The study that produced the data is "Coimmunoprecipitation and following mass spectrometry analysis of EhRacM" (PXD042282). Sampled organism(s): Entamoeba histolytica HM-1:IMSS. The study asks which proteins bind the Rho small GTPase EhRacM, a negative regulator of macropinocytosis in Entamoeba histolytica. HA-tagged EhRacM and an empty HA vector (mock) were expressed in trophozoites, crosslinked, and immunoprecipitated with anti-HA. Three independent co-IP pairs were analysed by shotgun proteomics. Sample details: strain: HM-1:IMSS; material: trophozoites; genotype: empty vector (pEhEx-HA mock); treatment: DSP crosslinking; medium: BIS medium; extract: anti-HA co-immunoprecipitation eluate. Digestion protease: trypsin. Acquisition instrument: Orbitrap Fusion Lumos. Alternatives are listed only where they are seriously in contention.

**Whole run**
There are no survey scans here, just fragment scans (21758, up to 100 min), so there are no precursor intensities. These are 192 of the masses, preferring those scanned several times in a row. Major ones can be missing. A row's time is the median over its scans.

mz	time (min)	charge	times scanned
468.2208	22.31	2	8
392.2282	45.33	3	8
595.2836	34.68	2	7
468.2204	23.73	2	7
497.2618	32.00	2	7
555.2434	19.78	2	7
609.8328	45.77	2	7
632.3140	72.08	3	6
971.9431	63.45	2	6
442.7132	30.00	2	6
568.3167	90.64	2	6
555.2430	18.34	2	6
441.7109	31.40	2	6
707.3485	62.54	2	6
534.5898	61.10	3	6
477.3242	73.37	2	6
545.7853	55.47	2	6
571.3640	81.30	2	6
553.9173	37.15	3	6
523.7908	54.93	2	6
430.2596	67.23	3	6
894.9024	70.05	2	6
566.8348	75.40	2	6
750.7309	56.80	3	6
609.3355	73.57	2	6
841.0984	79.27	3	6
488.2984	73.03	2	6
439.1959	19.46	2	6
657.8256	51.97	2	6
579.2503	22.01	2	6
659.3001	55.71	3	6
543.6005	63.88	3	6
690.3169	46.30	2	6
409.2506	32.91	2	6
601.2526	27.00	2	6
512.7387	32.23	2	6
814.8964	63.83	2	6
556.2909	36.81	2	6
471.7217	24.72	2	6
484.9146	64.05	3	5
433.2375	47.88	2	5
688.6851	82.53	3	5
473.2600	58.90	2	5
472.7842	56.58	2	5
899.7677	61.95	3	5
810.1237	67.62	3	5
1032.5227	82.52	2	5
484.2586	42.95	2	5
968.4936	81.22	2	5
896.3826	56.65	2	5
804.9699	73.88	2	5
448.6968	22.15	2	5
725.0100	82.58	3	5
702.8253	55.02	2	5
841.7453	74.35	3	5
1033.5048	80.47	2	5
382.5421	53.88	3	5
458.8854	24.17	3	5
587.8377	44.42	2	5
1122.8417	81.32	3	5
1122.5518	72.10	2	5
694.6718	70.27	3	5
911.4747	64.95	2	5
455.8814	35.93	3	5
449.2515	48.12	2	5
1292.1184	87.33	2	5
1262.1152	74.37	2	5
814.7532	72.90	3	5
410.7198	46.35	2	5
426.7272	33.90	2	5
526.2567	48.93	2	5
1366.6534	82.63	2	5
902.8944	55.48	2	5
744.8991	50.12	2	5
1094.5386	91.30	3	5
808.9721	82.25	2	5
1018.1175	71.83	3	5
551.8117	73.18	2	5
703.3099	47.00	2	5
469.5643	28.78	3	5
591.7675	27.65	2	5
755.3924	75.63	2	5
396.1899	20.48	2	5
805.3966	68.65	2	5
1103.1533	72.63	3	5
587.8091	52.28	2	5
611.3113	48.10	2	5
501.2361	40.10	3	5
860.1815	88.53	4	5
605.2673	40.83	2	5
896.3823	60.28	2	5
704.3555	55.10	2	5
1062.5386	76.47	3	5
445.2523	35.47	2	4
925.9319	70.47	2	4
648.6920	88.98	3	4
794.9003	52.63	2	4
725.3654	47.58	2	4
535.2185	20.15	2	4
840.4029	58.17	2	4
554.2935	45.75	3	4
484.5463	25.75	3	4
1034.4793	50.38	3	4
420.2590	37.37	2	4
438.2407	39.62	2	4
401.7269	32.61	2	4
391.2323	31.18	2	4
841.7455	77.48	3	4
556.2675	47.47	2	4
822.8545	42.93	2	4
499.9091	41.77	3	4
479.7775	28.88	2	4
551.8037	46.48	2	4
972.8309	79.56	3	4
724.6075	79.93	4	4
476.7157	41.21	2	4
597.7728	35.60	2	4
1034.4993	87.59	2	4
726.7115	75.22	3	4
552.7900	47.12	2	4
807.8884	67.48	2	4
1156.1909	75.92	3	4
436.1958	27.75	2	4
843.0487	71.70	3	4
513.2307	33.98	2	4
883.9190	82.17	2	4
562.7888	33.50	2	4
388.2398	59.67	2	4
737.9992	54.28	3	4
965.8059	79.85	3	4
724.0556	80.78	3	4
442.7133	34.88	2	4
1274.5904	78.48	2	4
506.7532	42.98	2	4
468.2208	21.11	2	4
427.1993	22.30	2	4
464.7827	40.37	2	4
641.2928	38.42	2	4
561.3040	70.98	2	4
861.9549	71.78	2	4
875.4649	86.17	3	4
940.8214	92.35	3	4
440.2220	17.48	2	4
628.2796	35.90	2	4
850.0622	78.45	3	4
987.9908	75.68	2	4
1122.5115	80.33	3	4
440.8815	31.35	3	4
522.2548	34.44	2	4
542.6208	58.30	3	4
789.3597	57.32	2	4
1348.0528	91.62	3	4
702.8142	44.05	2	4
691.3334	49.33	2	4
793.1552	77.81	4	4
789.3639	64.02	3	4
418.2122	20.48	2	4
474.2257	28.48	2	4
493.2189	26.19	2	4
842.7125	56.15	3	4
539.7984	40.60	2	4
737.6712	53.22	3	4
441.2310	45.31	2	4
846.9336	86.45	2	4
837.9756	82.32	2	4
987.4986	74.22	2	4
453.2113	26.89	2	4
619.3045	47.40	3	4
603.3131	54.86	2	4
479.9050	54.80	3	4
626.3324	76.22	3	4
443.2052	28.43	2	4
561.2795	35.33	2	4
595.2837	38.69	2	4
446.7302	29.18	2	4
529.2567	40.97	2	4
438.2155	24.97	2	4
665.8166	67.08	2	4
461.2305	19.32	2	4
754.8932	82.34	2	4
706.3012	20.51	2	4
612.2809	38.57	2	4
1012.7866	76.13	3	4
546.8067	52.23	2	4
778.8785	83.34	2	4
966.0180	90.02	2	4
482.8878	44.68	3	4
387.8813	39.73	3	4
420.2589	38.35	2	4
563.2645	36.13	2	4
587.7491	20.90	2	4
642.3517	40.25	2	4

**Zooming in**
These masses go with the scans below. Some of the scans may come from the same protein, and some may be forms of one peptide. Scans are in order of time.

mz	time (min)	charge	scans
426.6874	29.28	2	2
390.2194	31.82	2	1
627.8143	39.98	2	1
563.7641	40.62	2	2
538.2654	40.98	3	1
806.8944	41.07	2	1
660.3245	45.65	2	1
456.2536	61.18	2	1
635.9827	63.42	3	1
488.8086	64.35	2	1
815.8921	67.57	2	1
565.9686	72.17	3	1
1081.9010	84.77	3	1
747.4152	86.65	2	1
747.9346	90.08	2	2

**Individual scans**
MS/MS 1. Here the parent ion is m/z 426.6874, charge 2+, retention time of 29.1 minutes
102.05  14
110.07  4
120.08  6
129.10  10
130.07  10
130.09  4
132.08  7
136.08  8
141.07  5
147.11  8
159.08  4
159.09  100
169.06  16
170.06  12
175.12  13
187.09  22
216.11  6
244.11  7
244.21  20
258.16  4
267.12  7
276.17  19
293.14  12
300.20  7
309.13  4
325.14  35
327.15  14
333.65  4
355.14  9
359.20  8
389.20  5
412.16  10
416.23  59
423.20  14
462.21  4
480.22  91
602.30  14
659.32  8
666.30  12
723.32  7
Best match: EGWGM(ox)TR, confident
Protein: Glutamine cyclotransferase, putative (EHI_174990, C4LZM4)
Interpreted peaks: 102.05 (a1) | 159.08 (a2) | 159.09 (Imm-W) | 169.06 (b2-H2O) | 175.12 (y1) | 216.11 (internal GW-CO) | 244.11 (internal GW) | 258.16 (y2-H2O) | 276.17 (y2) | 325.14 (y5-NH3++) | 333.65 (y5++) | 355.14 (b3-H2O) | 359.20 (y3-CH4SO) | 412.16 (b4-H2O) | 416.23 (y4-CH4SO) | 423.20 (y3) | 462.21 (y4-H2O) | 480.22 (y4) | 602.30 (y5-CH4SO) | 659.32 (y6-CH4SO) | 666.30 (y5) | 723.32 (y6)

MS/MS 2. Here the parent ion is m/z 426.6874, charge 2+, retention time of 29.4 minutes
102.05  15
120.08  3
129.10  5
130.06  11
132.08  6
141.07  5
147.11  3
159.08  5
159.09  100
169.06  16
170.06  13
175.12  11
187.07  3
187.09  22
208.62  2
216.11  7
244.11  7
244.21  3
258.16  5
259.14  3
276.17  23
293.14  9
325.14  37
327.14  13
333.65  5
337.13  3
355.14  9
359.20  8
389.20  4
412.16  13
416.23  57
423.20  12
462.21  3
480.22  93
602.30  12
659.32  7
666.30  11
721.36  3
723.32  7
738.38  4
The same precursor as scan 1 and at about the same time. Recurring here: scan 1's y1, y2, y3, y4, y5, y5++ and y6.
Best match: EGWGM(ox)TR, confident
Protein: Glutamine cyclotransferase, putative (EHI_174990, C4LZM4)
Interpreted peaks: 102.05 (a1) | 159.08 (a2) | 159.09 (Imm-W) | 169.06 (b2-H2O) | 175.12 (y1) | 187.07 (b2) | 216.11 (internal GW-CO) | 244.11 (internal GW) | 258.16 (y2-H2O) | 259.14 (y2-NH3) | 276.17 (y2) | 325.14 (y5-NH3++) | 333.65 (y5++) | 355.14 (b3-H2O) | 359.20 (y3-CH4SO) | 412.16 (b4-H2O) | 416.23 (y4-CH4SO) | 423.20 (y3) | 462.21 (y4-H2O) | 480.22 (y4) | 602.30 (y5-CH4SO) | 659.32 (y6-CH4SO) | 666.30 (y5) | 723.32 (y6)

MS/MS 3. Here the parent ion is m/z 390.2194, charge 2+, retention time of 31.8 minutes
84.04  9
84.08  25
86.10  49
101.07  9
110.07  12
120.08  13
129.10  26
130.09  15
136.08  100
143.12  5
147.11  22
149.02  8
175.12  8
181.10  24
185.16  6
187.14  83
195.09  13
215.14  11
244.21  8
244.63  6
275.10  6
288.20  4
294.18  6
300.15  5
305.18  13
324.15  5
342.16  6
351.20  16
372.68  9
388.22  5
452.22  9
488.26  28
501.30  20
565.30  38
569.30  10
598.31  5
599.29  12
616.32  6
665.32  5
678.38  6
Best match: TLLM(ox)TGK, confident
Protein: Glutamine cyclotransferase, putative (EHI_174990, C4LZM4)
Interpreted peaks: 84.08 (Imm-K-NH3) | 86.10 (Imm-L/I) | 129.10 (y1-H2O) | 130.09 (y1-NH3) | 147.11 (y1) | 187.14 (a2) | 215.14 (b2) | 305.18 (y3) | 388.22 (y4-CH4SO) | 452.22 (y4) | 501.30 (y5-CH4SO) | 565.30 (y5) | 678.38 (y6)

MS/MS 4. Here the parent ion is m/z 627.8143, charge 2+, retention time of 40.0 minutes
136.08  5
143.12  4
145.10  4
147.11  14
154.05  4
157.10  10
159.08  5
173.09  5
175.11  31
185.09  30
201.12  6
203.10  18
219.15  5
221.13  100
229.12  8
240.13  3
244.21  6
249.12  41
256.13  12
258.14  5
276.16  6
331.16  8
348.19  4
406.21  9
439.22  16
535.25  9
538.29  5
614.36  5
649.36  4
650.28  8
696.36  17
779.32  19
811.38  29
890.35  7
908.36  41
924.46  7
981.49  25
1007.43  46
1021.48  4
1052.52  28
Best match: TTAGIDGTVYEK, confident
Protein: Phosphotransferase (EHI_098290, A0A8U0WP42)
Interpreted peaks: 136.08 (Imm-Y) | 145.10 (internal TA-CO) | 147.11 (y1) | 159.08 (internal GT) | 173.09 (internal TA) | 175.11 (a2) | 185.09 (b2-H2O) | 201.12 (internal TV) | 203.10 (b2) | 229.12 (internal ID) | 256.13 (b3-H2O) | 258.14 (y2-H2O) | 276.16 (y2) | 331.16 (b4) | 439.22 (y3) | 538.29 (y4) | 696.36 (y6) | 811.38 (y7) | 924.46 (y8) | 981.49 (y9) | 1052.52 (y10)
Probably co-isolated: TFVEEDEC(cam)VK, charge 2, m/z 628.28; its peaks: 249.12 (b2) | 348.19 (b3) | 406.21 (y3) | 535.25 (y4) | 650.28 (y5) | 779.32 (y6) | 908.36 (y7) | 1007.43 (y8)

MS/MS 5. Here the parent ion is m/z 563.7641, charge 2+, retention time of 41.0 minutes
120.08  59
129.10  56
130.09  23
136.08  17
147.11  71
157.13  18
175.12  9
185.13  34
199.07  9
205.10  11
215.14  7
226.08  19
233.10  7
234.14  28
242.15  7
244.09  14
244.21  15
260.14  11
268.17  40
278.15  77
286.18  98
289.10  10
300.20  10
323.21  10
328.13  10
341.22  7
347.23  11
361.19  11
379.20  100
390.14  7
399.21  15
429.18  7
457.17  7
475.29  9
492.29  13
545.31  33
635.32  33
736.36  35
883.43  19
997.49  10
Best match: ENFTC(cam)QLSK, confident
Protein: Phosphotransferase (EHI_098290, A0A8U0WP42)
Interpreted peaks: 120.08 (Imm-F) | 129.10 (y1-H2O) | 130.09 (y1-NH3) | 147.11 (y1) | 226.08 (b2-H2O) | 234.14 (y2) | 244.09 (b2) | 347.23 (y3) | 390.14 (internal TC(cam)Q) | 475.29 (y4) | 635.32 (y5) | 736.36 (y6) | 883.43 (y7)

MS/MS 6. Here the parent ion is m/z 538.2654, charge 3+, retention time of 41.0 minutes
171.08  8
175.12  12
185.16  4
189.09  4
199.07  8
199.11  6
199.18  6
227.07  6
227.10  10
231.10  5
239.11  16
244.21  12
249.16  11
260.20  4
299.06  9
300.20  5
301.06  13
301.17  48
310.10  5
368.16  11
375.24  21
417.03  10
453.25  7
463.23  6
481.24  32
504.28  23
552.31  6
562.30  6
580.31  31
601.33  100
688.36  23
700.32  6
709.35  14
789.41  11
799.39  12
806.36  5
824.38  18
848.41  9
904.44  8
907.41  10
Best match: HTEIVEDTSPELSR, confident
Protein: Phosphotransferase (EHI_098290, A0A8U0WP42)
Interpreted peaks: 171.08 (internal TS-H2O) | 175.12 (y1) | 189.09 (internal TS) | 199.11 (internal PE-CO) | 227.10 (internal PE) | 231.10 (internal TE) | 239.11 (b2) | 301.17 (y5++) | 368.16 (b3) | 375.24 (y3) | 453.25 (a4) | 463.23 (b4-H2O) | 481.24 (b4) | 504.28 (y4) | 552.31 (a5) | 562.30 (b5-H2O) | 580.31 (b5) | 601.33 (y5) | 688.36 (y6) | 709.35 (b6) | 789.41 (y7) | 806.36 (b7-H2O) | 824.38 (b7) | 904.44 (y8) | 907.41 (b8-H2O)

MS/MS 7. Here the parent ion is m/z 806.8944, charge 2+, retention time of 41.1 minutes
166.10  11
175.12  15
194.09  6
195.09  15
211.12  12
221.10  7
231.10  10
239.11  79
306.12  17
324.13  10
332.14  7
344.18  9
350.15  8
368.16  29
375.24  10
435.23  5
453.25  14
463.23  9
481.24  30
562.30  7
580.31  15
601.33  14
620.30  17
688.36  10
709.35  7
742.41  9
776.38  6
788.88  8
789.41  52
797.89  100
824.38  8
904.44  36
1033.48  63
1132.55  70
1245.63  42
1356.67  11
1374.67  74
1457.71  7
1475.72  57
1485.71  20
The same neutral mass as scan 6, in a different charge state and at about the same time. Recurring here: scan 6's b6, b7, y1, y3, y5, y6, y7 and y8.
Best match: HTEIVEDTSPELSR, confident
Protein: Phosphotransferase (EHI_098290, A0A8U0WP42)
Interpreted peaks: 175.12 (y1) | 211.12 (a2) | 221.10 (b2-H2O) | 231.10 (internal TE) | 239.11 (b2) | 344.18 (internal TEI) | 350.15 (b3-H2O) | 368.16 (b3) | 375.24 (y3) | 453.25 (a4) | 463.23 (b4-H2O) | 481.24 (b4) | 562.30 (b5-H2O) | 580.31 (b5) | 601.33 (y5) | 688.36 (y6) | 709.35 (b6) | 789.41 (y7) | 797.89 (parent-H2O++) | 824.38 (b7) | 904.44 (y8) | 1033.48 (y9) | 1132.55 (y10) | 1245.63 (y11) | 1356.67 (y12-H2O) | 1374.67 (y12) | 1457.71 (y13-H2O) | 1475.72 (y13)

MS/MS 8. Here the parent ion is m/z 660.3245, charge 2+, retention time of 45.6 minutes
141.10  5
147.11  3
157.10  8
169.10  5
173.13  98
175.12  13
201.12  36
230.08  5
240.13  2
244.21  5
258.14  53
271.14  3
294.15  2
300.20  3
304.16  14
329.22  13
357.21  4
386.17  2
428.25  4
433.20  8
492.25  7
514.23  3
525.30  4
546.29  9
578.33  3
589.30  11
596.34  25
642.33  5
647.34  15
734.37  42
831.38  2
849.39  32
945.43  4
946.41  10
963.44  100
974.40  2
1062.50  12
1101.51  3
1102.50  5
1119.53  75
Best match: SLGVNDSTLEER, confident
Protein: Phosphotransferase (EHI_098290, A0A8U0WP42)
Interpreted peaks: 157.10 (internal GV) | 173.13 (a2) | 175.12 (y1) | 201.12 (b2) | 230.08 (internal ND) | 240.13 (b3-H2O) | 258.14 (b3) | 271.14 (internal GVN) | 304.16 (y2) | 329.22 (a4) | 357.21 (b4) | 386.17 (internal GVND) | 433.20 (y3) | 546.29 (y4) | 647.34 (y5) | 734.37 (y6) | 831.38 (y7-H2O) | 849.39 (y7) | 945.43 (y8-H2O) | 946.41 (y8-NH3) | 963.44 (y8) | 1062.50 (y9) | 1101.51 (y10-H2O) | 1102.50 (y10-NH3) | 1119.53 (y10)

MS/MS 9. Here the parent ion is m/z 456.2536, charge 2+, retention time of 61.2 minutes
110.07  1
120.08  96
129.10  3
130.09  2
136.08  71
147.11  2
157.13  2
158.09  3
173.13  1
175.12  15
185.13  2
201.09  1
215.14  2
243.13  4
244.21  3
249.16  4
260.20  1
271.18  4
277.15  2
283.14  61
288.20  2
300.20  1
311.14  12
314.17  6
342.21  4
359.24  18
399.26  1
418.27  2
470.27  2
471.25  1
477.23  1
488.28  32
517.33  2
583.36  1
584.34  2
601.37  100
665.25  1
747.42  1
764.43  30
Best match: FYLEAIR, confident
Protein: Phosphotransferase (EHI_098290, A0A8U0WP42)
Interpreted peaks: 120.08 (Imm-F) | 136.08 (Imm-Y) | 157.13 (internal AI-CO) | 158.09 (y1-NH3) | 175.12 (y1) | 185.13 (internal AI) | 201.09 (internal EA) | 215.14 (internal LE-CO) | 243.13 (internal LE) | 249.16 (internal YL-CO) | 271.18 (y2-NH3) | 277.15 (internal YL) | 283.14 (a2) | 288.20 (y2) | 311.14 (b2) | 314.17 (internal LEA) | 342.21 (y3-NH3) | 359.24 (y3) | 470.27 (y4-H2O) | 471.25 (y4-NH3) | 477.23 (internal YLEA) | 488.28 (y4) | 583.36 (y5-H2O) | 584.34 (y5-NH3) | 601.37 (y5) | 764.43 (y6)

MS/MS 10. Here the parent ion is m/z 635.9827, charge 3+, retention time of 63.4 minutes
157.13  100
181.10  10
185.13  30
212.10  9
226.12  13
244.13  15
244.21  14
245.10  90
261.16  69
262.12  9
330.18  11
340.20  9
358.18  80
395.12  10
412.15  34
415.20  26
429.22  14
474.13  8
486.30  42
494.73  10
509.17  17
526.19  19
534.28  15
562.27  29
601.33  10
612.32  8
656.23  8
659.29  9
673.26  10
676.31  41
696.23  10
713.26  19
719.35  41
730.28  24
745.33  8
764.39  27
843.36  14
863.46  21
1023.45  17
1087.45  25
Best match: NPGEDVFNGLVYDPNKK, probable
Protein: Glutamine cyclotransferase, putative (EHI_174990, C4LZM4)
Interpreted peaks: 212.10 (b2) | 486.30 (y4) | 601.33 (y5) | 764.39 (y6) | 863.46 (y7)

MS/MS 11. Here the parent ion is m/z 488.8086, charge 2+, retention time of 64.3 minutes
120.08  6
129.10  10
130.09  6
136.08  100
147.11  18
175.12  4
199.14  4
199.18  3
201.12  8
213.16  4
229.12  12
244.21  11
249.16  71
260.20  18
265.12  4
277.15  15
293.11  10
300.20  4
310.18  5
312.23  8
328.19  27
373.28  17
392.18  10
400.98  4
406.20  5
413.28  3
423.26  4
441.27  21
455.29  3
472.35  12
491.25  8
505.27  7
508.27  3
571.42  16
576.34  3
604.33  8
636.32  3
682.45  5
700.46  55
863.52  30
Best match: LYEVVLIK, confident
Protein: Glutamine cyclotransferase, putative (EHI_174990, C4LZM4)
Interpreted peaks: 129.10 (y1-H2O) | 130.09 (y1-NH3) | 136.08 (Imm-Y) | 147.11 (y1) | 199.14 (internal VV) | 201.12 (internal EV-CO) | 213.16 (internal VL) | 229.12 (internal EV) | 249.16 (a2) | 260.20 (y2) | 265.12 (internal YE-CO) | 277.15 (b2) | 293.11 (internal YE) | 310.18 (internal EVV-H2O) | 312.23 (internal VVL) | 328.19 (internal EVV) | 373.28 (y3) | 392.18 (internal YEV) | 406.20 (b3) | 423.26 (y7-H2O++) | 441.27 (internal EVVL) | 472.35 (y4) | 491.25 (internal YEVV) | 505.27 (b4) | 571.42 (y5) | 576.34 (a5) | 604.33 (b5) | 682.45 (y6-H2O) | 700.46 (y6) | 863.52 (y7)

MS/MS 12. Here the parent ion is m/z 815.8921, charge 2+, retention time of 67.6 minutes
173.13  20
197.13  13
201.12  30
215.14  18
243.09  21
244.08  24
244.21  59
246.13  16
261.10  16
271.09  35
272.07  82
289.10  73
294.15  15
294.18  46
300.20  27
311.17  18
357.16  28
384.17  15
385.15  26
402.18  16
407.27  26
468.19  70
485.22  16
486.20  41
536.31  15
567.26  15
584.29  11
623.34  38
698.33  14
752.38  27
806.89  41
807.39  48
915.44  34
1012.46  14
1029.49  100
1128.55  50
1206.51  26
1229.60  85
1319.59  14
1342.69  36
Best match: QC(cam)ITVNYESELFK, confident
Protein: Glutamine cyclotransferase, putative (EHI_174990, C4LZM4)
Interpreted peaks: 173.13 (internal TV-CO) | 197.13 (internal IT-H2O) | 201.12 (internal TV) | 215.14 (internal IT) | 261.10 (a2) | 271.09 (b2-H2O) | 272.07 (b2-NH3) | 289.10 (b2) | 294.18 (y2) | 384.17 (b3-H2O) | 385.15 (b3-NH3) | 402.18 (b3) | 407.27 (y3) | 485.22 (b4-H2O) | 486.20 (b4-NH3) | 536.31 (y4) | 584.29 (b5-H2O) | 623.34 (y5) | 698.33 (b6-H2O) | 752.38 (y6) | 806.89 (parent-H2O++) | 807.39 (parent-H2O++ isotope) | 915.44 (y7) | 1012.46 (y8-NH3) | 1029.49 (y8) | 1128.55 (y9) | 1206.51 (b10-H2O) | 1229.60 (y10) | 1319.59 (b11-H2O) | 1342.69 (y11)

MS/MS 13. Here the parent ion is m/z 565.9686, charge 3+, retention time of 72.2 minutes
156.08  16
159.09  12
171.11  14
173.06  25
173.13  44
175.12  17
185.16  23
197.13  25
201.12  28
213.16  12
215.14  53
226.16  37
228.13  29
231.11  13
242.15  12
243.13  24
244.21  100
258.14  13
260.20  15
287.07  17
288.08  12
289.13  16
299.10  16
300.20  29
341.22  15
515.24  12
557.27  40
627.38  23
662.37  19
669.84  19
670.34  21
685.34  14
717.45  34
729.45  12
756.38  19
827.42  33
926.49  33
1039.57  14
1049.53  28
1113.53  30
Best match: DGSGLGAVIVAAAVAC(cam)KH, probable
Protein: Phosphotransferase (EHI_098290, A0A8U0WP42)
Interpreted peaks: 156.08 (y1) | 173.06 (b2) | 299.10 (b4-H2O) | 515.24 (y4) | 685.34 (y6) | 756.38 (y7) | 827.42 (y8) | 926.49 (y9) | 1039.57 (y10)

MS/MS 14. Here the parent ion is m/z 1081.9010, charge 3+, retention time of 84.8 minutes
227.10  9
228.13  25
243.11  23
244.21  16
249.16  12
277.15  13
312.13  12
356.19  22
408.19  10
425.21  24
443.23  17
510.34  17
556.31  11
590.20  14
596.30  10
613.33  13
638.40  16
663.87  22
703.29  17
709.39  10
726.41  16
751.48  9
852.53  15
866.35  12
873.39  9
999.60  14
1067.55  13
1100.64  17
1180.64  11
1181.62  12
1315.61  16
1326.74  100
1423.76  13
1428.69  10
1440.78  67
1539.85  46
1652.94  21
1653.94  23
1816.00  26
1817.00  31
Best match: INQSLGISDGSDQIYIVNPETFTIQHLIK, confident
Protein: Glutamine cyclotransferase, putative (EHI_174990, C4LZM4)
Interpreted peaks: 227.10 (internal PE) | 228.13 (b2) | 243.11 (internal NQ) | 249.16 (internal IY-CO) | 277.15 (internal IY) | 356.19 (b3) | 425.21 (b4-H2O) | 443.23 (b4) | 510.34 (y4) | 556.31 (b5) | 596.30 (b6-NH3) | 613.33 (b6) | 638.40 (y5) | 663.87 (y11++) | 709.39 (b7-NH3) | 726.41 (b7) | 751.48 (y6) | 852.53 (y7) | 999.60 (y8) | 1100.64 (y9) | 1315.61 (b13) | 1326.74 (y11) | 1423.76 (y12-NH3) | 1428.69 (b14) | 1440.78 (y12) | 1539.85 (y13) | 1652.94 (y14) | 1653.94 (y14 isotope) | 1816.00 (y15) | 1817.00 (y15 isotope)

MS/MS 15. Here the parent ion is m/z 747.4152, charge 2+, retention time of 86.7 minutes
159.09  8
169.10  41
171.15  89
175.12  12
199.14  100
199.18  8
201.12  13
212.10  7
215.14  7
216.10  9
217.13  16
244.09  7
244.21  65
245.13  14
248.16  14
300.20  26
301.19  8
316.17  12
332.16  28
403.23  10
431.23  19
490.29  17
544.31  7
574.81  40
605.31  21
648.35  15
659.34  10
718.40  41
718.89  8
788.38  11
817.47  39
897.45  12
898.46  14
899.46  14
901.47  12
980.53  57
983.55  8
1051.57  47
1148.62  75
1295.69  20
Best match: VVFPAYVLDELTK, confident
Protein: Ubiquitin fusion degradation protein, putative (EHI_055960, C4M7B6)
Interpreted peaks: 169.10 (internal PA) | 171.15 (a2) | 199.14 (b2) | 215.14 (internal LT) | 217.13 (internal FP-CO) | 245.13 (internal FP) | 248.16 (y2) | 316.17 (internal FPA) | 332.16 (internal PAY) | 431.23 (internal PAYV) | 490.29 (y4) | 544.31 (internal PAYVL) | 574.81 (y10++) | 605.31 (y5) | 648.35 (y11++) | 659.34 (internal PAYVLD) | 718.40 (y6) | 817.47 (y7) | 980.53 (y8) | 1051.57 (y9) | 1148.62 (y10) | 1295.69 (y11)

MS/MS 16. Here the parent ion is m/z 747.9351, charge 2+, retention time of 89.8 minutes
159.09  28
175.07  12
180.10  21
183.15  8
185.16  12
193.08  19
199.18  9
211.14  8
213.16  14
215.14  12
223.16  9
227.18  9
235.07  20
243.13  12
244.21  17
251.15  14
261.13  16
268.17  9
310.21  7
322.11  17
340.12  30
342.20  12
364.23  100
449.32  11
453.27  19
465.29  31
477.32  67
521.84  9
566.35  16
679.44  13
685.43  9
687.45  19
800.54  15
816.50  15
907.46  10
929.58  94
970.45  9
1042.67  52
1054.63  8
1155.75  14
Best match: LIHIPIIEILM(ox)SS, confident
Protein: Protein transport protein SEC61 gamma subunit, putative (EHI_048170, C4M4A8)
Interpreted peaks: 175.07 (y2-H2O) | 183.15 (internal IP-CO) | 193.08 (y2) | 199.18 (a2) | 211.14 (internal IP) | 215.14 (internal IE-CO) | 223.16 (internal IH-CO) | 227.18 (b2) | 235.07 (internal M(ox)S) | 243.13 (internal IE) | 251.15 (internal IH) | 261.13 (internal LM(ox)) | 322.11 (y3-H2O) | 340.12 (y3) | 364.23 (b3) | 449.32 (a4) | 453.27 (internal PIIE) | 465.29 (b8++) | 477.32 (b4) | 521.84 (b9++) | 566.35 (internal PIIEI) | 679.44 (internal PIIEIL) | 687.45 (b6) | 800.54 (b7) | 929.58 (b8) | 1042.67 (b9) | 1155.75 (b10)

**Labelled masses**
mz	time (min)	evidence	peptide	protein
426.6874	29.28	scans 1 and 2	EGWGM(ox)TR	Glutamine cyclotransferase, putative (C4LZM4)
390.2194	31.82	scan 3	TLLM(ox)TGK	Glutamine cyclotransferase, putative (C4LZM4)
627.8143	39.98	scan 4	TTAGIDGTVYEK	Phosphotransferase (A0A8U0WP42)
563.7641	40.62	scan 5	ENFTC(cam)QLSK	Phosphotransferase (A0A8U0WP42)
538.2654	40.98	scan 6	HTEIVEDTSPELSR	Phosphotransferase (A0A8U0WP42)
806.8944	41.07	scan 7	HTEIVEDTSPELSR	Phosphotransferase (A0A8U0WP42)
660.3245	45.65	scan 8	SLGVNDSTLEER	Phosphotransferase (A0A8U0WP42)
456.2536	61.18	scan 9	FYLEAIR	Phosphotransferase (A0A8U0WP42)
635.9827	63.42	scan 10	NPGEDVFNGLVYDPNKK	Glutamine cyclotransferase, putative (C4LZM4)
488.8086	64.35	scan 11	LYEVVLIK	Glutamine cyclotransferase, putative (C4LZM4)
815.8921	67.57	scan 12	QC(cam)ITVNYESELFK	Glutamine cyclotransferase, putative (C4LZM4)
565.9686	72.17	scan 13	DGSGLGAVIVAAAVAC(cam)KH	Phosphotransferase (A0A8U0WP42)
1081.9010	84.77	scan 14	INQSLGISDGSDQIYIVNPETFTIQHLIK	Glutamine cyclotransferase, putative (C4LZM4)
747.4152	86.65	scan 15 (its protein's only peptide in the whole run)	VVFPAYVLDELTK	Ubiquitin fusion degradation protein, putative (C4M7B6) (rests on one peptide)
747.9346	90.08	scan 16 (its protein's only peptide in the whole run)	LIHIPIIEILM(ox)SS	Protein transport protein SEC61 gamma subunit, putative (C4M4A8) (rests on one peptide)

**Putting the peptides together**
- Scans 1, 2, 3, 10, 11, 12 and 14: 6 peptides of Glutamine cyclotransferase, putative (EHI_174990, C4LZM4). These scans cover residues 22-34, 136-171, 223-246 and 251-258 of its 258 residues.
- Scans 4, 5, 6, 7, 8, 9 and 13: 6 peptides of Phosphotransferase (EHI_098290, A0A8U0WP42). These scans cover residues 321-334, 341-352, 389-400, 407-413 and 419-445 of its 445 residues.